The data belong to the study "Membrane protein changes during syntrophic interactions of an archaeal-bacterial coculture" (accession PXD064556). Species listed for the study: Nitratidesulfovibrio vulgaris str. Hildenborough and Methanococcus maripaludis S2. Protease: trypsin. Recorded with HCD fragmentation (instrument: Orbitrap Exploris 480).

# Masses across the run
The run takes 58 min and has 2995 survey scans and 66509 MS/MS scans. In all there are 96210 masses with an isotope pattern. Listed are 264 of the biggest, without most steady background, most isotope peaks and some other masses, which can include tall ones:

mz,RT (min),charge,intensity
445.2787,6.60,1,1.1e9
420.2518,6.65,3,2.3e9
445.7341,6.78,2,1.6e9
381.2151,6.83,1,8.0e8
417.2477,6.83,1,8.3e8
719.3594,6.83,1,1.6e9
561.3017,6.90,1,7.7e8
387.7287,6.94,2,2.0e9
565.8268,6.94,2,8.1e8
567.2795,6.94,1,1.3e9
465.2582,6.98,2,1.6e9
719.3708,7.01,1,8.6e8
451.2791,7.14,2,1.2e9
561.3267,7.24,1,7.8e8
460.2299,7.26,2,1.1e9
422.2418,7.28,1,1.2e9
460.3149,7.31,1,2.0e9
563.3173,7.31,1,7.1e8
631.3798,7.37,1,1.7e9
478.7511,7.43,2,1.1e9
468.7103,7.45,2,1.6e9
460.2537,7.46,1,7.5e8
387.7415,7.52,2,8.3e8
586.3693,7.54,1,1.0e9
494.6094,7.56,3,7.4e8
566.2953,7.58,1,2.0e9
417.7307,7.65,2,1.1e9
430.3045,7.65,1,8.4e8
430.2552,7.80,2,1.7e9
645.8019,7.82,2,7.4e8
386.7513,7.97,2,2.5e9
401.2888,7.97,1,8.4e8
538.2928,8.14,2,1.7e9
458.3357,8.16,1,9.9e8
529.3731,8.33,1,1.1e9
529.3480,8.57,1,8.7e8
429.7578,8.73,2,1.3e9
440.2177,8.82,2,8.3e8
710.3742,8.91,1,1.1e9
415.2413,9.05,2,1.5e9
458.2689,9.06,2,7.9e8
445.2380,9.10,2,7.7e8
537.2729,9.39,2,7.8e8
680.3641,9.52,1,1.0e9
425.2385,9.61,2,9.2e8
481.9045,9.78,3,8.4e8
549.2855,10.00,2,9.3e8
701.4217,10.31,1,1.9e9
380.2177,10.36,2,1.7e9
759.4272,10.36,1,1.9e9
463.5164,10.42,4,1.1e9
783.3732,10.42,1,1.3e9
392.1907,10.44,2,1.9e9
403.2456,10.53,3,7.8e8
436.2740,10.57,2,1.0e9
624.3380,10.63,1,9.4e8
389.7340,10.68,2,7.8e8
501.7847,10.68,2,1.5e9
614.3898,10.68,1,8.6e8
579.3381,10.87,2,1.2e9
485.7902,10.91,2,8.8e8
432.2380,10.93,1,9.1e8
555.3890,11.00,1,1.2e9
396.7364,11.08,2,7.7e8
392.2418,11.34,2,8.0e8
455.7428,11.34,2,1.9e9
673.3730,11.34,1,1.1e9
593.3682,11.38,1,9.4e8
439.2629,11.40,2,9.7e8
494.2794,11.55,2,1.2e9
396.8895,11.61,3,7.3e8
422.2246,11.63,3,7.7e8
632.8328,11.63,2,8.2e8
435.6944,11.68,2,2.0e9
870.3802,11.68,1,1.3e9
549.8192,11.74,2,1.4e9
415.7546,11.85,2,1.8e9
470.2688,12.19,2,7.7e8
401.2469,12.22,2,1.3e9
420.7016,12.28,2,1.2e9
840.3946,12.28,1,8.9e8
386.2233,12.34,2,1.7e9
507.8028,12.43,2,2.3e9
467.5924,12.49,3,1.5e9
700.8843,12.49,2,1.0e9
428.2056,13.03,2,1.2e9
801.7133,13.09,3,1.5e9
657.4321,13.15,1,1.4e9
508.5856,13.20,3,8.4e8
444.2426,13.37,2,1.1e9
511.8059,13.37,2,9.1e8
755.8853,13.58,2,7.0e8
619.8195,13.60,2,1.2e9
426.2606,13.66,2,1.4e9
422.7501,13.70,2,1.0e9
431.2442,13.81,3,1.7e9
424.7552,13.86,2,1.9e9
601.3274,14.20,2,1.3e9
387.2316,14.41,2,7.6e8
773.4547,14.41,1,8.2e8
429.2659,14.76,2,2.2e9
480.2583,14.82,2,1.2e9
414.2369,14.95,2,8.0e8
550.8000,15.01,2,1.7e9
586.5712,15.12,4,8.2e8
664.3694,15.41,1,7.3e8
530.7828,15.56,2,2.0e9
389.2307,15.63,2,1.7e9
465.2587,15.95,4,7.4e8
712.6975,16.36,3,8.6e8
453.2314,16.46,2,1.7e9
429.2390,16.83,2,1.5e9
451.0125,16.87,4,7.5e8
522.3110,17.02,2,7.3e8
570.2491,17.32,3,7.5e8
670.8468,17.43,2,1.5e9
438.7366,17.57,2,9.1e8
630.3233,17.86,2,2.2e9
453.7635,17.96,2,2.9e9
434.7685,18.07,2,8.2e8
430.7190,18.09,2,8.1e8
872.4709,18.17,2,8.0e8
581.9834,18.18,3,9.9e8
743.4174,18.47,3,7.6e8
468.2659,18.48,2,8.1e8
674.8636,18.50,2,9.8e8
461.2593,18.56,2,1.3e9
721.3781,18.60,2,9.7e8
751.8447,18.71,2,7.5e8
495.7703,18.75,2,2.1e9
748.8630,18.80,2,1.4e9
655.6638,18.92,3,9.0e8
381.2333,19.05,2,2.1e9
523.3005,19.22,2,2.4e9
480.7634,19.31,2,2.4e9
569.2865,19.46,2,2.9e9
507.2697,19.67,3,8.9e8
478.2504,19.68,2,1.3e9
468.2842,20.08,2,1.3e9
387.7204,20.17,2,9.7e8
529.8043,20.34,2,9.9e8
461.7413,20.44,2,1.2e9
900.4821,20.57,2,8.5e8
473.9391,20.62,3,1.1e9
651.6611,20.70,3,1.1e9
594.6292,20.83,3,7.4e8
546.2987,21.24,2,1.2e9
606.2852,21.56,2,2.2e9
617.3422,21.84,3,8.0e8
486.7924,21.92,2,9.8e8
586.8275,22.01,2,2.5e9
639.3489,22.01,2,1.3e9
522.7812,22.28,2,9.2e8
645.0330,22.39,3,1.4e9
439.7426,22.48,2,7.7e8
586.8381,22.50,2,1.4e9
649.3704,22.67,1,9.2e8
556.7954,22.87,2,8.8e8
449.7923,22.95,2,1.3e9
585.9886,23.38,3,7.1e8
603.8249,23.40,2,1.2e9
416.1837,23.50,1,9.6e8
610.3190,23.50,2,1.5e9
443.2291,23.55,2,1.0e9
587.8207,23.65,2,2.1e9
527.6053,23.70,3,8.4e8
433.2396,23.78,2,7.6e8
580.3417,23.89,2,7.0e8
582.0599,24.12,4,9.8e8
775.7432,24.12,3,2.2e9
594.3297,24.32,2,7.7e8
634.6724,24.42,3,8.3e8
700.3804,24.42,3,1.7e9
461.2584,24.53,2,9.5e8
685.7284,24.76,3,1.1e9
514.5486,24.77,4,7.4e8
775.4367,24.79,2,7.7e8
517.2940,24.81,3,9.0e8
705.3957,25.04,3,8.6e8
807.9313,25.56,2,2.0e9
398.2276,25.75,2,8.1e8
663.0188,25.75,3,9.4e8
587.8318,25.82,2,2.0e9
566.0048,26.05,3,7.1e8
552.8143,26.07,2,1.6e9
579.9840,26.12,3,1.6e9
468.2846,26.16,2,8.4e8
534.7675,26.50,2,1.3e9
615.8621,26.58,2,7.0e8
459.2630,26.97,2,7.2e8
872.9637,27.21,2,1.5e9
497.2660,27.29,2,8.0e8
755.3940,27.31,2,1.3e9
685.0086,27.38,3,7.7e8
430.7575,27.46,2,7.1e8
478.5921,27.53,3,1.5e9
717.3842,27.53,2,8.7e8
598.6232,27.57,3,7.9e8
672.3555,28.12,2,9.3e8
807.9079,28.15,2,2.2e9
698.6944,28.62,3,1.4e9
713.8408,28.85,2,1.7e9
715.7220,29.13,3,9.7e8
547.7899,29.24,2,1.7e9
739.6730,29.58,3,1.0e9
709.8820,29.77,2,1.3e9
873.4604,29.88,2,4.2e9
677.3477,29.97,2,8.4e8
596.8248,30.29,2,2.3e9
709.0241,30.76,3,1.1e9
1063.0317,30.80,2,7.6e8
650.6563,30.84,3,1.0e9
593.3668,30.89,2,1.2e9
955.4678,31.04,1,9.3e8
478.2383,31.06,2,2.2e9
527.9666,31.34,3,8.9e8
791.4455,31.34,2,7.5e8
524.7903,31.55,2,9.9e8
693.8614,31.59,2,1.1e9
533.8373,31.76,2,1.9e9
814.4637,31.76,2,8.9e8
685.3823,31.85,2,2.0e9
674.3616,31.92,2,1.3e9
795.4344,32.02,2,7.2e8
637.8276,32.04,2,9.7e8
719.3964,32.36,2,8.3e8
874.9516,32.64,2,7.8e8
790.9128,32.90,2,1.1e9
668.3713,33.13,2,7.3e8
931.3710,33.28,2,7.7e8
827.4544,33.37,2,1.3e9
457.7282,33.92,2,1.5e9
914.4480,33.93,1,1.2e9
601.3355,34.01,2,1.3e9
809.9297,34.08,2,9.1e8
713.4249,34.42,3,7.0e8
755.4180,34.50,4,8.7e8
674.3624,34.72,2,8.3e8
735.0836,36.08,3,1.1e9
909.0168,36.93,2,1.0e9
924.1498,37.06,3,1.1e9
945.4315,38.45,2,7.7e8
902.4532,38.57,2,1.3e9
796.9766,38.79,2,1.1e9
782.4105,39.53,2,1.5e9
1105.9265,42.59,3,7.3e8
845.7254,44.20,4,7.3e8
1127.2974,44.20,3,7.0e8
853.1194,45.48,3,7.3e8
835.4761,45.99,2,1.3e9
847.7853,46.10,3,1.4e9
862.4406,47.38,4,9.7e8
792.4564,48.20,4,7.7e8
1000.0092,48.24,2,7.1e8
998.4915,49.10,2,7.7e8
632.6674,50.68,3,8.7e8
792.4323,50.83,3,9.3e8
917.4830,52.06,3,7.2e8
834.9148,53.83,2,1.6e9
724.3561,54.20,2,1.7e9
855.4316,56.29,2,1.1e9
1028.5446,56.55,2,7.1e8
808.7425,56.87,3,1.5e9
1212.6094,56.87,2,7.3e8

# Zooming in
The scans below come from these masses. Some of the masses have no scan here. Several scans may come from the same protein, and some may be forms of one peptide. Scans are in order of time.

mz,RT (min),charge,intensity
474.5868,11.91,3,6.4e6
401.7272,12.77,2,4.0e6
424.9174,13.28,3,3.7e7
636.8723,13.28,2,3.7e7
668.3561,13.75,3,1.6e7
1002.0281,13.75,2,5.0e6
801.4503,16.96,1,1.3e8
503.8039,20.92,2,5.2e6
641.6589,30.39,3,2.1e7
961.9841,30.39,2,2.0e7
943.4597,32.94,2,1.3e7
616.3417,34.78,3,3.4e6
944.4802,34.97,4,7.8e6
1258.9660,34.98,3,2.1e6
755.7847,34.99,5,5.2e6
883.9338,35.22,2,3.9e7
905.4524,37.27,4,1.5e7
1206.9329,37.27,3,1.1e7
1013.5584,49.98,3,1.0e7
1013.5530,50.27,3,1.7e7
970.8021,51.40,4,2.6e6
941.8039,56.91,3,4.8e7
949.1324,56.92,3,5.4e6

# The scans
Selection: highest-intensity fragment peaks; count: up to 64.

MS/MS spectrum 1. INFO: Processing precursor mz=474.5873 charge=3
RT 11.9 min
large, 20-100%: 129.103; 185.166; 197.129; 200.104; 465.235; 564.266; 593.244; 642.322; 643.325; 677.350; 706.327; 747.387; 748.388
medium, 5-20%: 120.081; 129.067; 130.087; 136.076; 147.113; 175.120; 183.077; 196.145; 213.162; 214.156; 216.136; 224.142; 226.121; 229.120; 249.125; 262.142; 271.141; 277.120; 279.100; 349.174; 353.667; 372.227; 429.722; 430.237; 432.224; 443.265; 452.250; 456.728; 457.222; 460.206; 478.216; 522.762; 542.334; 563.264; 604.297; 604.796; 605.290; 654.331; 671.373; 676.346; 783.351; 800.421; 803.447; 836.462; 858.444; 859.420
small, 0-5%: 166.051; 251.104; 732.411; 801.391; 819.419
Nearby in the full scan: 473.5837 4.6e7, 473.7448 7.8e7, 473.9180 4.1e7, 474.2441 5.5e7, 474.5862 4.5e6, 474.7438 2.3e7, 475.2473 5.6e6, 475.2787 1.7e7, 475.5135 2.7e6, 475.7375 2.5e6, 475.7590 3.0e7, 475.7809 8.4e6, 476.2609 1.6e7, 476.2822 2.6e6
Explained peaks: none
Proposed peptide: none found
A peptide near this m/z would explain some peaks: AQALMQER (2+), giving y(1) 175.120, b(2) 200.104, b(3) 271.141, y(4) 563.264, b(6) 643.325, y(5) 676.346, y(6) 747.387

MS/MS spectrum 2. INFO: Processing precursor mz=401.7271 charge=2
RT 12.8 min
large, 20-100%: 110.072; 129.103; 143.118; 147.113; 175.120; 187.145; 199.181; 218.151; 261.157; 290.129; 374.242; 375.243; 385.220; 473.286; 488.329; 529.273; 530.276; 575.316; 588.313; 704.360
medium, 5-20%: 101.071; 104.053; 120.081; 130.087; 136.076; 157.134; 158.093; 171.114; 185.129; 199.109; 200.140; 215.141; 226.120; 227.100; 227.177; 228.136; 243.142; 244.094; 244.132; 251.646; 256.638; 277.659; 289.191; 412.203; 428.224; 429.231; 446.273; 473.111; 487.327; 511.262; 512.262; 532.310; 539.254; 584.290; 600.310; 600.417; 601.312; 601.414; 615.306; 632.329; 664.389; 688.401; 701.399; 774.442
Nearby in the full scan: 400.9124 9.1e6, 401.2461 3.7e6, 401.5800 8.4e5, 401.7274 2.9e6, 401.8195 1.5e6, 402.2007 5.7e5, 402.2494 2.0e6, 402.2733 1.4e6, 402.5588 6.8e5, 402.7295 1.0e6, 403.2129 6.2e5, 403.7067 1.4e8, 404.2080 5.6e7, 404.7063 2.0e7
Explained peaks:
y(1)-NH3 158.093
y(1) 175.120
a(2) 187.145
b(2) 215.141
y(4) 473.286
y(5) 588.313
y(6) 701.399
Proposed peptide: TLDNIAR
Estimated confidence: good, 90%
From: Pyruvate kinase (MMP1605, Q6LWU9, Methanococcus maripaludis)
Probably mixed in: KQGNTALLINK (3+), giving y(1) 147.113, y(2) 261.157, y(3) 374.242, y(4) 487.327, b(5) 529.273, b(6) 600.310

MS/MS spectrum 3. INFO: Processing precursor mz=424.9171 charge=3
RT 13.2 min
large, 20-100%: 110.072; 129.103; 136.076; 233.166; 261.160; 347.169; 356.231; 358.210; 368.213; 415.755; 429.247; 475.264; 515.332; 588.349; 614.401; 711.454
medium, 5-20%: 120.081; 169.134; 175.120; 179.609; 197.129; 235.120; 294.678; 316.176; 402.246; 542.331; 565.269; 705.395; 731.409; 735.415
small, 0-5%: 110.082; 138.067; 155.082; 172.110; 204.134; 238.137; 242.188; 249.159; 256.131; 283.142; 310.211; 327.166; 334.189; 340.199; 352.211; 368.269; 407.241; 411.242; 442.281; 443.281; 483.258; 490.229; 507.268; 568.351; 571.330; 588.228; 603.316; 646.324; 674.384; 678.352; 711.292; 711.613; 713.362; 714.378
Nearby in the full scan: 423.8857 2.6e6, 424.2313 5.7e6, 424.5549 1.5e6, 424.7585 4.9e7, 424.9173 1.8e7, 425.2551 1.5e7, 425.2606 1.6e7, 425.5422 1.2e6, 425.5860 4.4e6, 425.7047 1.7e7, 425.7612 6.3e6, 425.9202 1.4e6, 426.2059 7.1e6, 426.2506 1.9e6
Explained peaks:
y(1)-H2O 129.103
immonium Y 136.076
y(4)²⁺ 179.609
y(2) 204.134
b(2) 242.188
b(5)²⁺ 249.159
y(3) 261.160
y(4)-H2O 340.199
y(4) 358.210
y(5) 429.247
y(11)-H2O²⁺ 507.268
y(6) 542.331
b(6) 568.351
y(12)-H2O²⁺ 571.330
y(7) 705.395
b(7)-NH3 714.378
b(7) 731.409
Proposed peptide: LKPGTAYIAPGGK
Estimated confidence: firm, 99%
From: Protein-glutamate methylesterase/protein-glutamine glutaminase 2 (cheB2, P62637, Nitratidesulfovibrio vulgaris)
Probably mixed in: HPVIGIGR (2+), giving y(1) 175.120, b(2) 235.120, b(3) 334.189, y(4) 402.246, y(5) 515.332, y(6) 614.401, y(7) 711.454

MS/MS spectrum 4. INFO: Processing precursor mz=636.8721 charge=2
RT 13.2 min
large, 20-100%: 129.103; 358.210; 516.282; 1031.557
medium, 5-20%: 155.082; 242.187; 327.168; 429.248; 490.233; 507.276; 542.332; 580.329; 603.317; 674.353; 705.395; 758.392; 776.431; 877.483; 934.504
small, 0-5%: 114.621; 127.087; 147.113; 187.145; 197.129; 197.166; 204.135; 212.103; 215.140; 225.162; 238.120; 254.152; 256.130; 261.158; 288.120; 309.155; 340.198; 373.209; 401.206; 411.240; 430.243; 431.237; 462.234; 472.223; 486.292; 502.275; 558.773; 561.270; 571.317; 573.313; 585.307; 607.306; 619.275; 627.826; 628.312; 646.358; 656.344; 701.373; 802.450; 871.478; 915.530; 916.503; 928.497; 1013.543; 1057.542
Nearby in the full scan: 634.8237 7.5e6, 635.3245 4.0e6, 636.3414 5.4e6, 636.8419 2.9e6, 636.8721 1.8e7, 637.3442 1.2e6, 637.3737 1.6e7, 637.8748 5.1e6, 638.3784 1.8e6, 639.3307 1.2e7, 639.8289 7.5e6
Same neutral mass as scan 3, at another charge and at about the same time. The peaks in common include scan 3's b(2), y(2), y(3), y(4), y(5), y(6) and y(7).
Explained peaks:
internal-PG-CO 127.087
y(1)-H2O 129.103
y(1) 147.113
internal-PG 155.082
y(2) 204.135
internal-PGG 212.103
b(2)-NH3 225.162
internal-PGT-H2O 238.120
b(2) 242.187
internal-PGT 256.130
y(3) 261.158
internal-PGTA 327.168
y(4)-H2O 340.198
y(4) 358.210
y(5) 429.248
y(9)-H2O²⁺ 430.243
internal-PGTAY 490.233
y(11)-H2O²⁺ 507.276
y(11)²⁺ 516.282
y(6) 542.332
y(12)²⁺ 580.329
internal-PGTAYI 603.317
y(7) 705.395
y(8) 776.431
y(9) 877.483
b(9) 915.530
y(10) 934.504
y(11)-H2O 1013.543
y(11) 1031.557
Proposed peptide: LKPGTAYIAPGGK
Estimated confidence: firm, 99%
From: Protein-glutamate methylesterase/protein-glutamine glutaminase 2 (cheB2, P62637, Nitratidesulfovibrio vulgaris)
Probably mixed in: ITEGIGQAAGAQR (2+), giving b(2) 215.140, b(4) 401.206, y(4) 431.237, y(5) 502.275, y(6) 573.313, y(7) 701.373, y(8) 758.392, y(9) 871.478, y(10) 928.497, y(11) 1057.542

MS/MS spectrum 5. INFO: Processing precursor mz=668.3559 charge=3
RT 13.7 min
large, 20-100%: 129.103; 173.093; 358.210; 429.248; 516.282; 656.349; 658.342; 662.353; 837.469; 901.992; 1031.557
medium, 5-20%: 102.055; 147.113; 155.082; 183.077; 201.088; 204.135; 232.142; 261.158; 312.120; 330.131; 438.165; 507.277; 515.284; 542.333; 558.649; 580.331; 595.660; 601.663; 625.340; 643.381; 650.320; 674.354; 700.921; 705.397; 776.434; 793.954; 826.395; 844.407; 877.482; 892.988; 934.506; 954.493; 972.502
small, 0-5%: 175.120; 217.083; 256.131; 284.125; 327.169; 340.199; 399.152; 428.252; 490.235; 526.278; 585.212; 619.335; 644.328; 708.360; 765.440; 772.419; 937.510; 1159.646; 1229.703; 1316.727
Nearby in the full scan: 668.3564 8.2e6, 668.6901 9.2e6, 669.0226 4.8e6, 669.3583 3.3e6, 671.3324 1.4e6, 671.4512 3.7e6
Relative to scan 4, the neutral mass is about 730.32 Da heavier. Recurring here: scan 4's y(6), y(7), y(8), y(9), y(10), y(11), y(11)²⁺ and y(12)²⁺. Shifted by that mass: that scan's b(2) to 972.502 (b(9) here).
Explained peaks:
a(1) 102.055
y(1)-H2O 129.103
y(1) 147.113
internal-PG 155.082
a(2) 173.093
b(2)-H2O 183.077
b(2) 201.088
y(2) 204.135
internal-ES 217.083
internal-PGT 256.131
y(3) 261.158
b(3)-H2O 312.120
internal-PGTA 327.169
b(3) 330.131
y(4)-H2O 340.199
y(4) 358.210
b(4)-H2O 399.152
internal-GEKL 428.252
y(5) 429.248
internal-PGTAY 490.235
y(11)-H2O²⁺ 507.277
y(11)²⁺ 516.282
b(10)-H2O²⁺ 526.278
y(6) 542.333
y(17)³⁺ 558.649
y(12)²⁺ 580.331
y(18)³⁺ 601.663
y(19)³⁺ 625.340
precursor-H2O³⁺ 662.353
y(14)²⁺ 700.921
y(7) 705.397
y(15)²⁺ 765.440
y(8) 776.434
y(16)²⁺ 793.954
b(8)-H2O 826.395
y(17)²⁺ 837.469
b(8) 844.407
y(9) 877.482
y(18)-H2O²⁺ 892.988
y(18)²⁺ 901.992
y(10) 934.506
y(19)²⁺ 937.510
b(9)-H2O 954.493
b(9) 972.502
y(11) 1031.557
y(12) 1159.646
Proposed peptide: EAESGEKLKPGTAYIAPGGK
Estimated confidence: firm, 99%
From: Protein-glutamate methylesterase/protein-glutamine glutaminase 2 (cheB2, P62637, Nitratidesulfovibrio vulgaris)

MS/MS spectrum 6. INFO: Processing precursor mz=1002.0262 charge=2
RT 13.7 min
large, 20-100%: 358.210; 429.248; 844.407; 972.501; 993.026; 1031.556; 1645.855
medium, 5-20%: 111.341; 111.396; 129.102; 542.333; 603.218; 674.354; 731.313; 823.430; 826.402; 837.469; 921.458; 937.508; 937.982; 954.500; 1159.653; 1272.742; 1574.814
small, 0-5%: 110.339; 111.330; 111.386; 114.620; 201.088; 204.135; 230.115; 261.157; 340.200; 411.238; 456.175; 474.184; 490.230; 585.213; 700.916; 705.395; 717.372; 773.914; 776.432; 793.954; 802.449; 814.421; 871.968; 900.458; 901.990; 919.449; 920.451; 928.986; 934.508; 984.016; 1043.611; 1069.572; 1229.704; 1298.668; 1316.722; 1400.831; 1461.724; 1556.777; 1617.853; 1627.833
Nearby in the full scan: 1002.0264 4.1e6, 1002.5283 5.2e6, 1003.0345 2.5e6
The same neutral mass as scan 5, at another charge and at about the same time. Shared peaks include scan 5's y(10), y(11), y(12), y(14)²⁺, y(16)²⁺, y(17)²⁺, y(18)²⁺ and y(19)²⁺.
Explained peaks:
y(1)-H2O 129.102
b(2) 201.088
y(2) 204.135
internal-GTA 230.115
y(3) 261.157
y(4)-H2O 340.200
y(4) 358.210
y(5) 429.248
b(5)-H2O 456.175
b(5) 474.184
internal-PGTAY 490.230
y(6) 542.333
b(6)-H2O 585.213
y(14)²⁺ 700.916
y(7) 705.395
b(7) 731.313
y(8) 776.432
y(16)²⁺ 793.954
b(16)-H2O²⁺ 814.421
b(16)²⁺ 823.430
b(8)-H2O 826.402
y(17)²⁺ 837.469
b(8) 844.407
b(18)²⁺ 900.458
y(18)²⁺ 901.990
b(19)-NH3²⁺ 920.451
b(19)²⁺ 928.986
y(10) 934.508
y(19)²⁺ 937.508
b(9)-H2O 954.500
b(9) 972.501
precursor-H2O²⁺ 993.026
y(11) 1031.556
y(12) 1159.653
y(13) 1272.742
b(13) 1298.668
y(14) 1400.831
b(14) 1461.724
b(15) 1574.814
a(16) 1617.853
b(16)-H2O 1627.833
b(16) 1645.855
Proposed peptide: EAESGEKLKPGTAYIAPGGK
Estimated confidence: good, 90%
From: Protein-glutamate methylesterase/protein-glutamine glutaminase 2 (cheB2, P62637, Nitratidesulfovibrio vulgaris)

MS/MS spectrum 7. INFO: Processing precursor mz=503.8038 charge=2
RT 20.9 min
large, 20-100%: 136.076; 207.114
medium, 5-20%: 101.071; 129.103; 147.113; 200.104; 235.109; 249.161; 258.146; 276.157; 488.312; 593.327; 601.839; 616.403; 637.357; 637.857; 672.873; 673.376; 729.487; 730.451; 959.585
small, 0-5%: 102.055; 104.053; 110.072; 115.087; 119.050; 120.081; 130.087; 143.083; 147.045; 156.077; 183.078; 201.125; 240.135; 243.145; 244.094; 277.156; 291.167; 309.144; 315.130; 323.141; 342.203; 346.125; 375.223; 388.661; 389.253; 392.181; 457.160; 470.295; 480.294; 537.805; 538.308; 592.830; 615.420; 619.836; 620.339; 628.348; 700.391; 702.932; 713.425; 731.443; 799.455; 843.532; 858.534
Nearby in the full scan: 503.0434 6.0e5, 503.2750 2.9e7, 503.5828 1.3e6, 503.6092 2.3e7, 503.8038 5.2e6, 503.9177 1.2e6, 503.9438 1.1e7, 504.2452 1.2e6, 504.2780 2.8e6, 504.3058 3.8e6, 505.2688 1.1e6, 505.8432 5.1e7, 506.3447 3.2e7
Explained peaks:
y(1)-H2O 129.103
y(1)-NH3 130.087
immonium Y 136.076
y(1) 147.113
a(2) 249.161
b(2) 277.156
internal-LDI 342.203
y(3) 389.253
b(3) 392.181
y(5) 615.420
y(6)-NH3 713.425
y(6) 730.451
y(7) 843.532
Proposed peptide: YLDILNKK
Estimated confidence: fair, 65%
From: Pyruvate kinase (MMP1605, Q6LWU9, Methanococcus maripaludis), if the peptide is right

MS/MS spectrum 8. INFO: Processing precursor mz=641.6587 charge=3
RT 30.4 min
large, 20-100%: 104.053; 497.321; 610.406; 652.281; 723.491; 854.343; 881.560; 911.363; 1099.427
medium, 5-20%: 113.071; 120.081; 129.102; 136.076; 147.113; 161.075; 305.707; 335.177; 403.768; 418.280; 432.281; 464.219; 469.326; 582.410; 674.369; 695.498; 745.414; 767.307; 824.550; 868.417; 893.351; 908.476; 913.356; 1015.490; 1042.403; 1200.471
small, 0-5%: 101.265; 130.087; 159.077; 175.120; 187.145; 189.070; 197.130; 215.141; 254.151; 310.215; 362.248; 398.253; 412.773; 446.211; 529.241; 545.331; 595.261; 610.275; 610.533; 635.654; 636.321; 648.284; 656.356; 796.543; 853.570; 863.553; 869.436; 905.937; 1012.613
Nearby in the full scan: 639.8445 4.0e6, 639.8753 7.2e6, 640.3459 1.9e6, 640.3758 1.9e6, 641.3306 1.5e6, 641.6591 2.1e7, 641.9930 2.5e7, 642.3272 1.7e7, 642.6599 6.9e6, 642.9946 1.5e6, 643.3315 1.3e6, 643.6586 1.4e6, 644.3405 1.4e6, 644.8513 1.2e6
Explained peaks:
immonium M 104.053
y(1)-H2O 129.102
y(1)-NH3 130.087
y(1) 147.113
internal-TG 159.077
internal-GM-CO 161.075
internal-LT-CO 187.145
internal-GM 189.070
internal-LT-H2O 197.130
internal-LT 215.141
b(6)²⁺ 305.707
y(3) 335.177
b(7)²⁺ 362.248
b(4) 398.253
b(8)-H2O²⁺ 403.768
b(8)²⁺ 412.773
b(9)-H2O²⁺ 432.281
y(4)-H2O 446.211
y(4) 464.219
a(5) 469.326
b(5) 497.321
a(6) 582.410
y(5) 595.261
b(6) 610.406
precursor-H2O³⁺ 635.654
y(6) 652.281
a(7) 695.498
b(7) 723.491
y(7) 767.307
a(9) 853.570
y(8) 854.343
b(9)-H2O 863.553
b(9) 881.560
y(9)-H2O 893.351
y(9) 911.363
y(10) 1042.403
y(11) 1099.427
y(12) 1200.471
Proposed peptide: RALGVILTGMGSDGMEGMK
Estimated confidence: firm, 99%
From: Protein-glutamate methylesterase/protein-glutamine glutaminase 2 (cheB2, P62637, Nitratidesulfovibrio vulgaris)

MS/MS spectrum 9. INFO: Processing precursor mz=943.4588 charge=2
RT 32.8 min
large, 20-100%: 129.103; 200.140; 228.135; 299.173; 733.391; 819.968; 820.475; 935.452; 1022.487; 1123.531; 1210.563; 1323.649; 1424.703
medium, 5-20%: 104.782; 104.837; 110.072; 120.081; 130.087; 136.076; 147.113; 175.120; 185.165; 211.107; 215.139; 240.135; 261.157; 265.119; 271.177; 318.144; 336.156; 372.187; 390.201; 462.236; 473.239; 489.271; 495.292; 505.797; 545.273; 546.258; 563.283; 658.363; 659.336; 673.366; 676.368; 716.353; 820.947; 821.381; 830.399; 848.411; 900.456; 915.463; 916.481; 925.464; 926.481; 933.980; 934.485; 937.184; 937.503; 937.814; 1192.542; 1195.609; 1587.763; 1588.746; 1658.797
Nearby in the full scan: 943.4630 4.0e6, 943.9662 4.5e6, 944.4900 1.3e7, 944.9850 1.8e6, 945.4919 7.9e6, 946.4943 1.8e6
Explained peaks:
immonium F 120.081
y(1)-H2O 129.103
y(1)-NH3 130.087
immonium Y 136.076
y(1) 147.113
a(2) 200.140
b(2)-NH3 211.107
internal-TL 215.139
b(2) 228.135
y(2) 261.157
internal-YT 265.119
a(3) 271.177
b(3) 299.173
internal-AYT-H2O 318.144
internal-AYT 336.156
y(3)-H2O 372.187
y(3) 390.201
b(4) 462.236
internal-PFVE 473.239
y(4) 489.271
b(5)-H2O 545.273
b(5)-NH3 546.258
b(5) 563.283
b(6)-H2O 658.363
b(6) 676.368
y(6) 733.391
y(7) 848.411
y(8) 935.452
y(9) 1022.487
y(10) 1123.531
y(11) 1210.563
y(12) 1323.649
y(13) 1424.703
y(14) 1587.763
y(15) 1658.797
Proposed peptide: NLAYTLSTSSDPFVENK
Estimated confidence: good, 90%
From: Lipoprotein (DVU_2697, Q728A7, Nitratidesulfovibrio vulgaris)

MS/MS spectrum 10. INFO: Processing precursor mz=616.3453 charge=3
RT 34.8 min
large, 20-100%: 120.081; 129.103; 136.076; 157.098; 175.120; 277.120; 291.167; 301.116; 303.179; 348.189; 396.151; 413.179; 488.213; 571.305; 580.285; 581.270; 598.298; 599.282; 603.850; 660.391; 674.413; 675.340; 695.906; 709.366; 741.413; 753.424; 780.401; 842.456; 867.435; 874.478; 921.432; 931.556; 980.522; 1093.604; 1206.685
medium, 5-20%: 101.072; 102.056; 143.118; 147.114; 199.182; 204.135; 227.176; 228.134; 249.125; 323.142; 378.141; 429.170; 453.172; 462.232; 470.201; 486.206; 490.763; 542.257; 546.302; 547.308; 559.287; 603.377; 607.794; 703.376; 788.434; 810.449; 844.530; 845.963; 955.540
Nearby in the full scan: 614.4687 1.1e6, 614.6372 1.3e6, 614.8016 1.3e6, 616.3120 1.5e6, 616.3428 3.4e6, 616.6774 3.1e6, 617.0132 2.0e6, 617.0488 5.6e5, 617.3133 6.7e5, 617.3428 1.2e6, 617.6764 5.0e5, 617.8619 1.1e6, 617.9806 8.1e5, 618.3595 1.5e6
Explained peaks:
immonium Q 101.072
a(2) 129.103
immonium Y 136.076
b(2) 157.098
y(1) 175.120
internal-IL-CO 199.182
internal-IL 227.176
b(3) 228.134
internal-AND 301.116
y(2) 303.179
y(8)²⁺ 490.763
y(4) 546.302
y(9)²⁺ 547.308
y(10)²⁺ 603.850
y(11)²⁺ 660.391
y(12)²⁺ 695.906
y(5) 709.366
y(13)²⁺ 753.424
y(6) 780.401
y(14)²⁺ 810.449
y(15)²⁺ 845.963
y(7) 867.435
y(16)²⁺ 874.478
y(8) 980.522
y(9) 1093.604
y(10) 1206.685
Proposed peptide: VGANDAILLLSAYKDQR
Estimated confidence: firm, 99%
From: histidine kinase (DVU_1563, Q72BS1, Nitratidesulfovibrio vulgaris)

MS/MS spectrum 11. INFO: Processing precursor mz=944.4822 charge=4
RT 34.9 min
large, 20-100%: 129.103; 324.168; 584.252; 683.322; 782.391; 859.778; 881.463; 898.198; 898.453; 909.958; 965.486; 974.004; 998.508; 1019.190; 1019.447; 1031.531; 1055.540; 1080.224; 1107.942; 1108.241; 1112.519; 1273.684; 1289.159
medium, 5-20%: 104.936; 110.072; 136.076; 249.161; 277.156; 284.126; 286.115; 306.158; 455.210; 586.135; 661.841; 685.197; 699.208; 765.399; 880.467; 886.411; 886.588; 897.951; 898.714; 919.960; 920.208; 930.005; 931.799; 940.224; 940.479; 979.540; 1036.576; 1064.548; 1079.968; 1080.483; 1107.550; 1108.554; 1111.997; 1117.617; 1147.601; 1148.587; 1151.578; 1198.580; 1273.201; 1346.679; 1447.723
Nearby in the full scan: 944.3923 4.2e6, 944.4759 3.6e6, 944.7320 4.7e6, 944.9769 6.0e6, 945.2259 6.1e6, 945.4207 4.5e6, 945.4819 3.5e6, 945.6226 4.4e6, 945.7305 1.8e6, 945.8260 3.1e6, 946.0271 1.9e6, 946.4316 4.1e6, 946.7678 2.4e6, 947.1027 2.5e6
Explained peaks:
immonium H 110.072
immonium Y 136.076
internal-LY-CO 249.161
internal-LY 277.156
internal-DPA 284.126
b(3)-H2O 306.158
b(3) 324.168
b(4) 455.210
b(5) 584.252
b(6) 683.322
y(21)³⁺ 765.399
b(7) 782.391
y(24)³⁺ 859.778
b(8) 881.463
y(33)⁴⁺ 897.951
y(33)⁴⁺ isotope 898.198
y(33)⁴⁺ 2nd isotope 898.453
y(17)²⁺ 909.958
y(26)³⁺ 931.799
precursor-NH3⁴⁺ 940.224
precursor-NH3⁴⁺ isotope 940.479
y(27)³⁺ 965.486
y(18)²⁺ 974.004
y(28)³⁺ 998.508
y(29)³⁺ 1031.531
y(19)²⁺ 1055.540
y(30)³⁺ 1064.548
y(21)²⁺ 1147.601
b(11) 1198.580
y(24)²⁺ 1289.159
y(25)²⁺ 1346.679
y(27)²⁺ 1447.723
Proposed peptide: VSHMEVVVTTDPADALYKPSANVLMESVGQSMGRR
Estimated confidence: good, 90%
From: Protein-glutamate methylesterase/protein-glutamine glutaminase 2 (cheB2, P62637, Nitratidesulfovibrio vulgaris)

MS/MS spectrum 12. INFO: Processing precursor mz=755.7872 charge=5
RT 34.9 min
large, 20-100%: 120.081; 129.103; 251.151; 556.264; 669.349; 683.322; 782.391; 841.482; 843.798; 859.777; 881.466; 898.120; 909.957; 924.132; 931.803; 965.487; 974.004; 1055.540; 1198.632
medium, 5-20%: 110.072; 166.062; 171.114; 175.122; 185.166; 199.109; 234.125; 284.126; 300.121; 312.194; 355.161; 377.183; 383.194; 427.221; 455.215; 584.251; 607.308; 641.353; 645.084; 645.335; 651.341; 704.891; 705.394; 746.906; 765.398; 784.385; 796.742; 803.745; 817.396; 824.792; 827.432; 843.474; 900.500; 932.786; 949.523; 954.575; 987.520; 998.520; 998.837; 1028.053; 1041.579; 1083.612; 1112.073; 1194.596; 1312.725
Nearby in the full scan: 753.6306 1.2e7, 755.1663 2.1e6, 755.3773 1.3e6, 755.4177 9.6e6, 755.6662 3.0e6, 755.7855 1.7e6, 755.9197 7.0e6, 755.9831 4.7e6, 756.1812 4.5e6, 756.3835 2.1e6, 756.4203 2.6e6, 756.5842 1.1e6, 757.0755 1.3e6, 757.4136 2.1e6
Same neutral mass as scan 11, in a different charge state and at about the same time. Recurring here: scan 11's y(17)²⁺, y(18)²⁺, y(19)²⁺, y(21)³⁺, y(24)³⁺, y(26)³⁺, y(27)³⁺ and y(28)³⁺.
Explained peaks:
immonium H 110.072
y(1) 175.122
internal-DPA 284.126
b(4) 455.215
b(5) 584.251
b(6) 683.322
y(21)³⁺ 765.398
b(7) 782.391
y(22)³⁺ 803.745
y(23)³⁺ 827.432
y(24)³⁺ 859.777
b(8) 881.466
y(25)³⁺ 898.120
y(17)²⁺ 909.957
y(26)³⁺ 931.803
y(27)³⁺ 965.487
y(18)²⁺ 974.004
y(28)³⁺ 998.520
y(19)²⁺ 1055.540
y(20)²⁺ 1112.073
Proposed peptide: VSHMEVVVTTDPADALYKPSANVLMESVGQSMGRR
Estimated confidence: good, 90%
From: Protein-glutamate methylesterase/protein-glutamine glutaminase 2 (cheB2, P62637, Nitratidesulfovibrio vulgaris)
Probably mixed in: TPIDEIPVEIVER (2+), giving b(2) 199.109, b(3) 312.194, b(4) 427.221, b(5) 556.264, b(6) 669.349, y(7) 841.482, y(8) 954.575, y(9) 1083.612

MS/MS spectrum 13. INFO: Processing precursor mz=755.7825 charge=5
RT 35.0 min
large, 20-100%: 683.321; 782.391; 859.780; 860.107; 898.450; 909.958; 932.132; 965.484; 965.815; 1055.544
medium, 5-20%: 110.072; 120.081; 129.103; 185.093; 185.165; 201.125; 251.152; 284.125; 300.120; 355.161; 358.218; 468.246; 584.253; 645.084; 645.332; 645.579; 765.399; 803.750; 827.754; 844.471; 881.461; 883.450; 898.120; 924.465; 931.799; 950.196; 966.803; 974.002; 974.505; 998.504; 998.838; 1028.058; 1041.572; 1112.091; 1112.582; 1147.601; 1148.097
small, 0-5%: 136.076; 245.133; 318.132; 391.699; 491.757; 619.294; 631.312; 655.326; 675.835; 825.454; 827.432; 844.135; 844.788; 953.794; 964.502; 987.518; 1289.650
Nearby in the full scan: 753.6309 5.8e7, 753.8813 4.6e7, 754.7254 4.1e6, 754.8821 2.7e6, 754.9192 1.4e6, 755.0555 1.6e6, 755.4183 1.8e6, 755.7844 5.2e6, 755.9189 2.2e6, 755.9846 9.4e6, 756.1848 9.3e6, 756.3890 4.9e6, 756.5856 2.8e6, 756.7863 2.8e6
Same precursor as scan 12 and at about the same time. Shared peaks include that scan's y(21)³⁺, y(22)³⁺, y(23)³⁺, y(24)³⁺, y(25)³⁺, y(26)³⁺, y(27)³⁺ and y(28)³⁺.
Explained peaks:
immonium H 110.072
immonium Y 136.076
internal-PS 185.093
internal-VT 201.125
internal-LM 245.133
internal-DPA 284.125
internal-TTD-H2O 300.120
internal-TTD 318.132
internal-PADA 355.161
b(7)²⁺ 391.699
internal-PADAL 468.246
b(9)²⁺ 491.757
b(5) 584.253
y(11)²⁺ 619.294
internal-PADALY 631.312
a(6) 655.326
y(12)²⁺ 675.835
b(6) 683.321
y(21)³⁺ 765.399
b(7) 782.391
y(22)³⁺ 803.750
y(23)³⁺ 827.432
y(24)³⁺ 859.780
y(24)³⁺ isotope 860.107
b(8) 881.461
y(25)³⁺ 898.120
y(25)³⁺ isotope 898.450
y(17)²⁺ 909.958
y(26)³⁺ 931.799
y(26)³⁺ isotope 932.132
b(9)-H2O 964.502
y(27)³⁺ 965.484
y(27)³⁺ isotope 965.815
y(18)²⁺ 974.002
y(18)²⁺ isotope 974.505
y(28)³⁺ 998.504
y(28)³⁺ isotope 998.838
y(19)²⁺ 1055.544
y(20)²⁺ 1112.091
y(21)²⁺ 1147.601
y(21)²⁺ isotope 1148.097
Proposed peptide: VSHMEVVVTTDPADALYKPSANVLMESVGQSMGRR
Estimated confidence: good, 90%
From: Protein-glutamate methylesterase/protein-glutamine glutaminase 2 (cheB2, P62637, Nitratidesulfovibrio vulgaris)

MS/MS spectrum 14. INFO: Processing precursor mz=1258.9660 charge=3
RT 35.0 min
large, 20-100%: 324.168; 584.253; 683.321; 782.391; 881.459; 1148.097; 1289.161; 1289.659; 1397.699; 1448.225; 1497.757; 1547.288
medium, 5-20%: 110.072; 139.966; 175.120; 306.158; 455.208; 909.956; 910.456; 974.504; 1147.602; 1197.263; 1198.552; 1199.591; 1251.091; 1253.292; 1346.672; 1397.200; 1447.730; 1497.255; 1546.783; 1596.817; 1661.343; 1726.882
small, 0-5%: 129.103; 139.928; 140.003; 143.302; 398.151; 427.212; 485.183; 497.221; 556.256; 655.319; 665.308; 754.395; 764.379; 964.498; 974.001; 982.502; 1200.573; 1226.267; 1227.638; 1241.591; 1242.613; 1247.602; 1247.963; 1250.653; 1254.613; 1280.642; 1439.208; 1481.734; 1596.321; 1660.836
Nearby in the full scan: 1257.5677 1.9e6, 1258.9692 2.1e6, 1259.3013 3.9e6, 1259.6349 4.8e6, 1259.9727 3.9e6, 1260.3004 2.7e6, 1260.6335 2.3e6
The same neutral mass as scan 13, in a different charge state and at about the same time. The peaks in common include that scan's b(5), b(6), b(7), b(8), y(17)²⁺, y(18)²⁺ and y(21)²⁺.
Explained peaks:
immonium H 110.072
y(1) 175.120
b(3)-H2O 306.158
b(3) 324.168
internal-HME 398.151
a(4) 427.212
b(4) 455.208
internal-SHME 485.183
internal-HMEV 497.221
a(5) 556.256
b(5) 584.253
b(6)-H2O 665.308
b(6) 683.321
a(7) 754.395
b(7)-H2O 764.379
b(7) 782.391
b(8) 881.459
y(17)²⁺ 909.956
y(17)²⁺ isotope 910.456
b(9)-H2O 964.498
y(18)²⁺ 974.001
y(18)²⁺ isotope 974.504
b(9) 982.502
y(21)²⁺ 1147.602
y(21)²⁺ isotope 1148.097
precursor-NH3³⁺ 1253.292
y(24)-NH3²⁺ 1280.642
y(24)²⁺ 1289.161
y(24)²⁺ isotope 1289.659
y(25)²⁺ 1346.672
y(26)²⁺ 1397.200
y(26)²⁺ isotope 1397.699
y(27)-NH3²⁺ 1439.208
y(27)²⁺ 1447.730
y(27)²⁺ isotope 1448.225
y(28)²⁺ 1497.255
y(28)²⁺ isotope 1497.757
y(29)²⁺ 1546.783
y(30)²⁺ 1596.321
y(31)²⁺ 1660.836
Proposed peptide: VSHMEVVVTTDPADALYKPSANVLMESVGQSMGRR
Estimated confidence: good, 90%
From: Protein-glutamate methylesterase/protein-glutamine glutaminase 2 (cheB2, P62637, Nitratidesulfovibrio vulgaris)

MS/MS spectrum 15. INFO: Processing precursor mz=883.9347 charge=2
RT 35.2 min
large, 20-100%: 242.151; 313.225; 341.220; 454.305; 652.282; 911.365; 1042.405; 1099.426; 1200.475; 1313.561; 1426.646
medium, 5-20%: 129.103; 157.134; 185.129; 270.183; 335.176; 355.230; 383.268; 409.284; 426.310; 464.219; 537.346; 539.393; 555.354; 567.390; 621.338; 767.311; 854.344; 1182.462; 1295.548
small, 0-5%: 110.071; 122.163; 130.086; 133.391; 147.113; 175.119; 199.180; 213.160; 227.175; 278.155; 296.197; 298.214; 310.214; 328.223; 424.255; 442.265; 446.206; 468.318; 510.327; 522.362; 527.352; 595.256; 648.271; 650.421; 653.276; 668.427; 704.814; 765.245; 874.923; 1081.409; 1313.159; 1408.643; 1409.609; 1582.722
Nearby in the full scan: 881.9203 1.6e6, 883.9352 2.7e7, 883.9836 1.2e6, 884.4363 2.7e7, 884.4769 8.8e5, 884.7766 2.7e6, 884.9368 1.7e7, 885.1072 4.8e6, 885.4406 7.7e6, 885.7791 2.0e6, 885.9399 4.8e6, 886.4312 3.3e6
Against scan 8, the neutral mass is about 156.10 Da lighter. Shared peaks include that scan's y(5), y(6), y(7), y(8), y(9), y(10), y(11) and y(12). Shifted by that mass: scan 8's b(4) to 242.151 (b(3) here), b(5) to 341.220 (b(4) here), b(6) to 454.305 (b(5) here), b(7) to 567.390 (b(6) here).
Explained peaks:
y(1)-H2O 129.103
y(1)-NH3 130.086
y(1) 147.113
a(2) 157.134
b(2) 185.129
internal-IL-CO 199.180
internal-VI 213.160
internal-IL 227.175
b(3) 242.151
internal-LGV 270.183
y(2) 278.155
internal-ILT-H2O 310.214
a(4) 313.225
internal-ILT 328.223
y(3) 335.176
b(4) 341.220
internal-LGVI 383.268
a(5) 426.310
y(4)-H2O 446.206
b(5) 454.305
y(4) 464.219
a(6) 539.393
b(6) 567.390
y(5) 595.256
b(7)-H2O 650.421
y(6) 652.282
y(14)-H2O²⁺ 704.814
y(7) 767.311
y(8) 854.344
precursor-H2O²⁺ 874.923
y(9) 911.365
y(10) 1042.405
y(11)-H2O 1081.409
y(11) 1099.426
y(12)-H2O 1182.462
y(12) 1200.475
y(13)-H2O 1295.548
y(13) 1313.561
y(14)-H2O 1408.643
y(14)-NH3 1409.609
y(14) 1426.646
y(16) 1582.722
Proposed peptide: ALGVILTGMGSDGMEGMK
Estimated confidence: firm, 99%
From: Protein-glutamate methylesterase/protein-glutamine glutaminase 2 (cheB2, P62637, Nitratidesulfovibrio vulgaris)

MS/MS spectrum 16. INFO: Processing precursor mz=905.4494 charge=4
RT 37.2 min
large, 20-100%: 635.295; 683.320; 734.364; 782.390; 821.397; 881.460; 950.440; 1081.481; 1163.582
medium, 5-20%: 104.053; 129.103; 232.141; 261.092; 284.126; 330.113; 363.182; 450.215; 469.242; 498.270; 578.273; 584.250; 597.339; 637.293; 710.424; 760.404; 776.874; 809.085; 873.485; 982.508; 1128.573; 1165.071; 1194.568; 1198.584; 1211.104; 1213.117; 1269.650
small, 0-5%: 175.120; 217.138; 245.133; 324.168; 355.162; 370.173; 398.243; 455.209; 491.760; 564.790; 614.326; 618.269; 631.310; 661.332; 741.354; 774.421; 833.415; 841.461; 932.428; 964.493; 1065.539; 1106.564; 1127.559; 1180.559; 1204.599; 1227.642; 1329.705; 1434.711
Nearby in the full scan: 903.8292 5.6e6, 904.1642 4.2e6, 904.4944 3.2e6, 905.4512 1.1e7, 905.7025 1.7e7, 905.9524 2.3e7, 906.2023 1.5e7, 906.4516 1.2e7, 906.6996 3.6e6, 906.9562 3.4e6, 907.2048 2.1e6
Compared with scan 13, this peptide measures about 156.11 Da lighter. Recurring here: that scan's b(5), b(6), b(7), b(8) and b(9)²⁺.
Explained peaks:
immonium M 104.053
y(1) 175.120
internal-LM-CO 217.138
y(2) 232.141
internal-LM 245.133
internal-ME 261.092
internal-DPA 284.126
b(3) 324.168
internal-PADA 355.162
y(3) 363.182
internal-PSAN 370.173
internal-ANVL 398.243
y(4) 450.215
b(4) 455.209
internal-PSANV 469.242
b(9)²⁺ 491.760
y(5) 578.273
b(5) 584.250
y(6)-NH3 618.269
internal-PADALY 631.310
y(6) 635.295
b(6) 683.320
y(7) 734.364
b(14)²⁺ 741.354
b(15)²⁺ 776.874
b(7) 782.390
b(23)³⁺ 809.085
y(8) 821.397
b(16)²⁺ 833.415
b(8) 881.460
y(9)-H2O 932.428
y(9) 950.440
b(9)-H2O 964.493
b(9) 982.508
b(10)-H2O 1065.539
y(10) 1081.481
b(21)²⁺ 1106.564
b(22)²⁺ 1163.582
y(11) 1194.568
b(11) 1198.584
b(23)-NH3²⁺ 1204.599
y(23)²⁺ 1211.104
b(23)²⁺ 1213.117
b(24)²⁺ 1269.650
b(27)-NH3²⁺ 1434.711
Proposed peptide: VSHMEVVVTTDPADALYKPSANVLMESVGQSMGR
Estimated confidence: firm, 99%
From: Protein-glutamate methylesterase/protein-glutamine glutaminase 2 (cheB2, P62637, Nitratidesulfovibrio vulgaris)

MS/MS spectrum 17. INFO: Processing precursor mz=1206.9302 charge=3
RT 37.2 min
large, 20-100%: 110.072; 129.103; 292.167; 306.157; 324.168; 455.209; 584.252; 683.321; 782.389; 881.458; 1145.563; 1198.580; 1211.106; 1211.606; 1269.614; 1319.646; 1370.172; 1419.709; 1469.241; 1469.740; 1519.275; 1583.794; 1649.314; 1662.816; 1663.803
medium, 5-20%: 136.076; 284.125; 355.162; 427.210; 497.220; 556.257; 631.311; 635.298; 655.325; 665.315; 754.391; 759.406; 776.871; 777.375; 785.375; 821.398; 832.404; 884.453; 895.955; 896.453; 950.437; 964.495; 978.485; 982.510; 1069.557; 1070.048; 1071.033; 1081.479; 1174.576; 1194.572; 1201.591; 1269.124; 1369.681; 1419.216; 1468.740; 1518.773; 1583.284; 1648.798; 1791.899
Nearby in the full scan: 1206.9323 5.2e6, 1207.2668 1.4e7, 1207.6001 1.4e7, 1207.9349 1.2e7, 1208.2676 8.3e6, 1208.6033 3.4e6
The same neutral mass as scan 16, in a different charge state and at about the same time. Shared peaks include that scan's b(11), b(15)²⁺, y(6), y(8), y(9), y(10), y(11) and y(23)²⁺.
Explained peaks:
immonium H 110.072
immonium Y 136.076
internal-DPA 284.125
internal-YK 292.167
b(3)-H2O 306.157
b(3) 324.168
internal-PADA 355.162
b(4) 455.209
internal-HMEV 497.220
a(5) 556.257
b(5) 584.252
internal-PADALY 631.311
y(6) 635.298
a(6) 655.325
b(6)-H2O 665.315
b(6) 683.321
a(7) 754.391
b(15)²⁺ 776.871
b(15)²⁺ isotope 777.375
b(7) 782.389
y(8) 821.398
b(8) 881.458
y(17)²⁺ 895.955
y(17)²⁺ isotope 896.453
y(9) 950.437
b(9)-H2O 964.495
b(9) 982.510
y(20)²⁺ 1069.557
b(20)²⁺ 1071.033
y(10) 1081.479
y(11) 1194.572
b(11) 1198.580
y(23)²⁺ 1211.106
y(26)²⁺ 1369.681
y(27)²⁺ 1419.216
y(28)²⁺ 1468.740
y(16) 1662.816
Proposed peptide: VSHMEVVVTTDPADALYKPSANVLMESVGQSMGR
Estimated confidence: firm, 99%
From: Protein-glutamate methylesterase/protein-glutamine glutaminase 2 (cheB2, P62637, Nitratidesulfovibrio vulgaris)

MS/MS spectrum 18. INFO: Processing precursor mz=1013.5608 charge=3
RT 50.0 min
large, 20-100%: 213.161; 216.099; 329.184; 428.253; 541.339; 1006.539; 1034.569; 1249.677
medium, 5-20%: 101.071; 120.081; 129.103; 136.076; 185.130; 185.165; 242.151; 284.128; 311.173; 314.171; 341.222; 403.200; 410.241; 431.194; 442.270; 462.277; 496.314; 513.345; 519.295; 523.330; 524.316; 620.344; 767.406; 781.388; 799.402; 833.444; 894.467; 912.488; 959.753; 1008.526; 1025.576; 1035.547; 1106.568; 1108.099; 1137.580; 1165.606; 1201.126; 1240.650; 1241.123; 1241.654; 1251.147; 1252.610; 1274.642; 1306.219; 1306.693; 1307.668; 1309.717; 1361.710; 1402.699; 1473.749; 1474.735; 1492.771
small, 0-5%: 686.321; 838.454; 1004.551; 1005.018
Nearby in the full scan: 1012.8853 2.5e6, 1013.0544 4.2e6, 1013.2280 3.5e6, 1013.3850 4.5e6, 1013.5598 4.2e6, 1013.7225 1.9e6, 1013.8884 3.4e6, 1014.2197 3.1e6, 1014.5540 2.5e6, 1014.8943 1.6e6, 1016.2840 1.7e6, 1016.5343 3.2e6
Explained peaks:
immonium Q 101.071
immonium F 120.081
y(1)-H2O 129.103
internal-IA 185.130
a(2) 185.165
b(2) 213.161
internal-SQ 216.099
internal-QL 242.151
internal-PAD 284.128
internal-LSQ-H2O 311.173
internal-LSQ 329.184
internal-FPAS 403.200
b(4)-H2O 410.241
b(4) 428.253
internal-PADF 431.194
internal-LSQL 442.270
y(4) 462.277
a(5) 513.345
y(5) 519.295
b(5)-H2O 523.330
b(5)-NH3 524.316
b(5) 541.339
y(6) 620.344
y(7) 767.406
y(8) 838.454
y(10) 1006.539
b(19)-NH3²⁺ 1008.526
y(20)²⁺ 1034.569
y(21)²⁺ 1108.099
y(11) 1137.580
y(22)²⁺ 1165.606
y(23)²⁺ 1201.126
y(24)-H2O²⁺ 1240.650
y(24)-NH3²⁺ 1241.123
y(12) 1274.642
y(26)-NH3²⁺ 1361.710
y(13) 1402.699
y(14) 1473.749
Proposed peptide: VLSQLPADFPASILIAQHMPAAFTGPFAK
Estimated confidence: good, 90%
From: Protein-glutamate methylesterase/protein-glutamine glutaminase 2 (cheB2, P62637, Nitratidesulfovibrio vulgaris)

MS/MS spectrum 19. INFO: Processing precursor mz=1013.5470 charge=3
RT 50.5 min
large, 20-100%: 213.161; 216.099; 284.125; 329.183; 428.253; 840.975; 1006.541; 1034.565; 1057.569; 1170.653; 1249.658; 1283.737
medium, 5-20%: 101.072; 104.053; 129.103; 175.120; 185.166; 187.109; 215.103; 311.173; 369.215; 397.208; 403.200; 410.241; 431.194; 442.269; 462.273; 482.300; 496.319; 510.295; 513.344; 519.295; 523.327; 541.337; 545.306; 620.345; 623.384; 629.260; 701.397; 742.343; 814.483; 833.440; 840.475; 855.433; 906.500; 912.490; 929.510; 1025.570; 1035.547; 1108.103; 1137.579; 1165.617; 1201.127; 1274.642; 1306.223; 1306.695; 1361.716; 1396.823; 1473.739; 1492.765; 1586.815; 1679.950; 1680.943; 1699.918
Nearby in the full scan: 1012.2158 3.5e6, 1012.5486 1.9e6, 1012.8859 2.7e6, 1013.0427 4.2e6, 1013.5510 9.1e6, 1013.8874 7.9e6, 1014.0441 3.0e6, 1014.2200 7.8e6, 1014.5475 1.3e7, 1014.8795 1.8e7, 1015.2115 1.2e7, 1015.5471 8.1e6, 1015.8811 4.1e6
Same precursor as scan 18. Shared peaks include scan 18's y(10), y(11), y(12), y(14), y(20)²⁺, y(21)²⁺, y(22)²⁺ and y(23)²⁺.
Explained peaks:
immonium Q 101.072
immonium M 104.053
y(1)-H2O 129.103
a(2) 185.166
b(2) 213.161
internal-SQ 216.099
internal-PAD 284.125
internal-LSQ-H2O 311.173
internal-LSQ 329.183
internal-PASI 369.215
internal-LPAD 397.208
internal-FPAS 403.200
b(4)-H2O 410.241
b(4) 428.253
internal-PADF 431.194
internal-LSQL 442.269
y(4) 462.273
internal-PASIL 482.300
a(5) 513.344
y(5) 519.295
b(5)-H2O 523.327
b(5) 541.337
y(6) 620.345
y(10) 1006.541
y(20)²⁺ 1034.565
y(21)²⁺ 1108.103
y(11) 1137.579
y(22)²⁺ 1165.617
y(23)²⁺ 1201.127
y(24)²⁺ 1249.658
y(12) 1274.642
y(26)-NH3²⁺ 1361.716
y(14) 1473.739
y(15) 1586.815
y(16) 1699.918
Proposed peptide: VLSQLPADFPASILIAQHMPAAFTGPFAK
Estimated confidence: firm, 99%
From: Protein-glutamate methylesterase/protein-glutamine glutaminase 2 (cheB2, P62637, Nitratidesulfovibrio vulgaris)

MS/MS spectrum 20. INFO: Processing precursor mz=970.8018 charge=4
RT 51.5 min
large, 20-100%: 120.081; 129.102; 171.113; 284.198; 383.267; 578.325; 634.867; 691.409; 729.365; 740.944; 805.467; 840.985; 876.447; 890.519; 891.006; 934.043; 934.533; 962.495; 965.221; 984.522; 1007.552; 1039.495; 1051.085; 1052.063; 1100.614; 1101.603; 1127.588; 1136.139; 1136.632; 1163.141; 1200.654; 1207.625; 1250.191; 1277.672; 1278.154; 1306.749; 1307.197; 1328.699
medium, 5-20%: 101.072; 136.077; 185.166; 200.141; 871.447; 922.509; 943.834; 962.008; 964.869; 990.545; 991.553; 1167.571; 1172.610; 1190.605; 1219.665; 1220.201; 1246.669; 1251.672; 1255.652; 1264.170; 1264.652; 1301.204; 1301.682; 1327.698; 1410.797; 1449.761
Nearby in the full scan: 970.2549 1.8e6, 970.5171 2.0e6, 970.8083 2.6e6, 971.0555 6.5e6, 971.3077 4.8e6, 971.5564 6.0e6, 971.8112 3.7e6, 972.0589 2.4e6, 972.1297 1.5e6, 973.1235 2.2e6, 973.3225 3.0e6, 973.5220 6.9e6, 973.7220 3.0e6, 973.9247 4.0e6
Explained peaks: none
Proposed peptide: no confident match

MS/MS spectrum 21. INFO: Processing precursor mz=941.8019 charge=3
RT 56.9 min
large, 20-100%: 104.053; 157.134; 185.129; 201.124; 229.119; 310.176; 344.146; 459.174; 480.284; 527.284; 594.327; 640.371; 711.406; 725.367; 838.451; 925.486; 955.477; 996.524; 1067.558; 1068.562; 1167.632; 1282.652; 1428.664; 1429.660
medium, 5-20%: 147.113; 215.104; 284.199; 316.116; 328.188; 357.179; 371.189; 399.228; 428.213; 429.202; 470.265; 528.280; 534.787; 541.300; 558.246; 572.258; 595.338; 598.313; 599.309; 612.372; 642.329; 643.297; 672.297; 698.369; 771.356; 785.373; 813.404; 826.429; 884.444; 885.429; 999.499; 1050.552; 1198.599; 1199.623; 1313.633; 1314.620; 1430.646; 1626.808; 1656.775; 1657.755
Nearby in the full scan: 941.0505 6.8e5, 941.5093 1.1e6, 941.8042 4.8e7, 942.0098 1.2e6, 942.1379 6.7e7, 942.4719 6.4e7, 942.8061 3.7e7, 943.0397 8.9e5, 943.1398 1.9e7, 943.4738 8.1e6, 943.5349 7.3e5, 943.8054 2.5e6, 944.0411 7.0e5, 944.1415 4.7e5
Explained peaks:
immonium M 104.053
y(1) 147.113
a(2) 157.134
b(2) 185.129
internal-DI-CO 201.124
internal-VD 215.104
internal-DI 229.119
b(3) 284.199
y(2) 310.176
internal-ADE 316.116
internal-IVD 328.188
internal-DID 344.146
internal-DAGL 357.179
y(6)²⁺ 371.189
b(4) 399.228
internal-LADE 429.202
internal-DIDD 459.174
b(5) 470.265
y(4) 480.284
b(6) 527.284
y(5) 594.327
a(7) 612.372
b(7) 640.371
b(8) 711.406
b(9) 826.429
y(8) 925.486
b(10) 955.477
y(9) 996.524
y(18)²⁺ 999.499
b(11)-H2O 1050.552
y(10) 1067.558
b(11) 1068.562
b(12) 1167.632
y(11) 1198.599
b(13) 1282.652
y(12) 1313.633
y(13) 1428.664
y(13) isotope 1429.660
y(15) 1656.775
Proposed peptide: AIVDAGLADEIVDIDDMAAAIM[+15.9949]NGLYK
Estimated confidence: firm, 99%
From: Protein-glutamate methylesterase/protein-glutamine glutaminase 2 (cheB2, P62637, Nitratidesulfovibrio vulgaris)

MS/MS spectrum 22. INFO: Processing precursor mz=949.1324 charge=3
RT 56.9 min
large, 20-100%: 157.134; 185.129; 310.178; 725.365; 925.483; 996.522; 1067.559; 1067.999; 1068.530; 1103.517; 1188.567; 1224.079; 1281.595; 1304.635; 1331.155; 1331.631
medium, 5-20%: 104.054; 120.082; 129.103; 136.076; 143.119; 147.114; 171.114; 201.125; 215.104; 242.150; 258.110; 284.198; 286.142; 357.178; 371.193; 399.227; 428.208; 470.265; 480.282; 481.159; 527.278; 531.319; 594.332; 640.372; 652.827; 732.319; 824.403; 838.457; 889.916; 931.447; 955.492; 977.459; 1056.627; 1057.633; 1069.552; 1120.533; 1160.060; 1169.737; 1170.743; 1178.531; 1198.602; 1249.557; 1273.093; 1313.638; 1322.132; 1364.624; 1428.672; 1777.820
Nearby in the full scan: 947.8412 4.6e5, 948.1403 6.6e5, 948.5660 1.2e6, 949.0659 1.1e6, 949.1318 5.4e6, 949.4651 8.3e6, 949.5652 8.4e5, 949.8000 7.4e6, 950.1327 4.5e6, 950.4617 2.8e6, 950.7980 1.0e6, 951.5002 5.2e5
Relative to scan 21, this peptide measures about 21.99 Da heavier. Shared peaks include that scan's y(4), y(5), y(8), y(9), y(10), y(11), y(12) and y(13). Shifted by that mass: scan 21's b(13) to 1304.635.
Explained peaks:
immonium M 104.054
y(1)-H2O 129.103
immonium Y 136.076
internal-GL-CO 143.119
y(1) 147.114
a(2) 157.134
internal-GL 171.114
b(2) 185.129
internal-VD 215.104
internal-AGL 242.150
b(3) 284.198
internal-VDA 286.142
y(2) 310.178
internal-DAGL 357.178
b(4) 399.227
b(5) 470.265
y(4) 480.282
internal-D[+21.9819]IDD 481.159
b(6) 527.278
y(5) 594.332
b(7) 640.372
y(8) 925.483
b(10) 955.492
y(9) 996.522
y(10) 1067.559
y(19)²⁺ 1067.999
y(20)²⁺ 1103.517
y(21)²⁺ 1160.060
y(22)²⁺ 1188.567
y(11) 1198.602
y(23)²⁺ 1224.079
y(24)-NH3²⁺ 1273.093
y(24)²⁺ 1281.595
b(13) 1304.635
y(12) 1313.638
y(25)-H2O²⁺ 1322.132
y(25)²⁺ 1331.155
y(13) 1428.672
y(16) 1777.820
Proposed peptide: AIVDAGLADEIVDIDDMAAAIM[+15.9949]NGLYK with a sodium ion in place of a proton (+21.982 Da); the site is not settled
Estimated confidence: good, 90%
From: Protein-glutamate methylesterase/protein-glutamine glutaminase 2 (cheB2, P62637, Nitratidesulfovibrio vulgaris)

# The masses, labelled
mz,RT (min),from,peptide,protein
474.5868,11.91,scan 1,unknown,-
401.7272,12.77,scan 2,TLDNIAR,Pyruvate kinase (Q6LWU9)
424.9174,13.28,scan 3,LKPGTAYIAPGGK,cheB2
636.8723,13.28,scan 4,LKPGTAYIAPGGK,cheB2
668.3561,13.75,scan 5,EAESGEKLKPGTAYIAPGGK,cheB2
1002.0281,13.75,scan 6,EAESGEKLKPGTAYIAPGGK,cheB2
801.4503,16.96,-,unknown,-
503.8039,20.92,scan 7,YLDILNKK (uncertain),"Pyruvate kinase (Q6LWU9), if the peptide is right"
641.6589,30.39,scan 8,RALGVILTGMGSDGMEGMK,cheB2
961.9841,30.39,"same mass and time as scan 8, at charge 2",RALGVILTGMGSDGMEGMK,cheB2
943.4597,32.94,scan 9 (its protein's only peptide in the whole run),NLAYTLSTSSDPFVENK,Lipoprotein (Q728A7) (rests on one peptide)
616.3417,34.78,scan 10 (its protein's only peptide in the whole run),VGANDAILLLSAYKDQR,histidine kinase (Q72BS1) (rests on one peptide)
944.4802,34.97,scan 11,VSHMEVVVTTDPADALYKPSANVLMESVGQSMGRR,cheB2
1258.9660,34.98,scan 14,VSHMEVVVTTDPADALYKPSANVLMESVGQSMGRR,cheB2
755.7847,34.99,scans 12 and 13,VSHMEVVVTTDPADALYKPSANVLMESVGQSMGRR,cheB2
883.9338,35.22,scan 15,ALGVILTGMGSDGMEGMK,cheB2
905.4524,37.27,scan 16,VSHMEVVVTTDPADALYKPSANVLMESVGQSMGR,cheB2
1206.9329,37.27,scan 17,VSHMEVVVTTDPADALYKPSANVLMESVGQSMGR,cheB2
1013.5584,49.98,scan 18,VLSQLPADFPASILIAQHMPAAFTGPFAK,cheB2
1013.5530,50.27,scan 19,VLSQLPADFPASILIAQHMPAAFTGPFAK,cheB2
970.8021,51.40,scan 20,unknown,-
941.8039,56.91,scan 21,AIVDAGLADEIVDIDDMAAAIM[+15.9949]NGLYK,cheB2
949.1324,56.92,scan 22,"AIVDAGLADEIVDIDDMAAAIM[+15.9949]NGLYK, carrying a sodium ion in place of a proton (+21.982 Da) at an undetermined site",cheB2

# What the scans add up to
- Scans 3, 4, 5, 6, 8, 11, 12, 13, 14, 15, 16, 17, 18, 19, 21 and 22: 8 peptides of Protein-glutamate methylesterase/protein-glutamine glutaminase 2 (cheB2, P62637, Nitratidesulfovibrio vulgaris). These scans cover residues 197-225, 237-256, 264-316 and 341-367 of its 367 residues.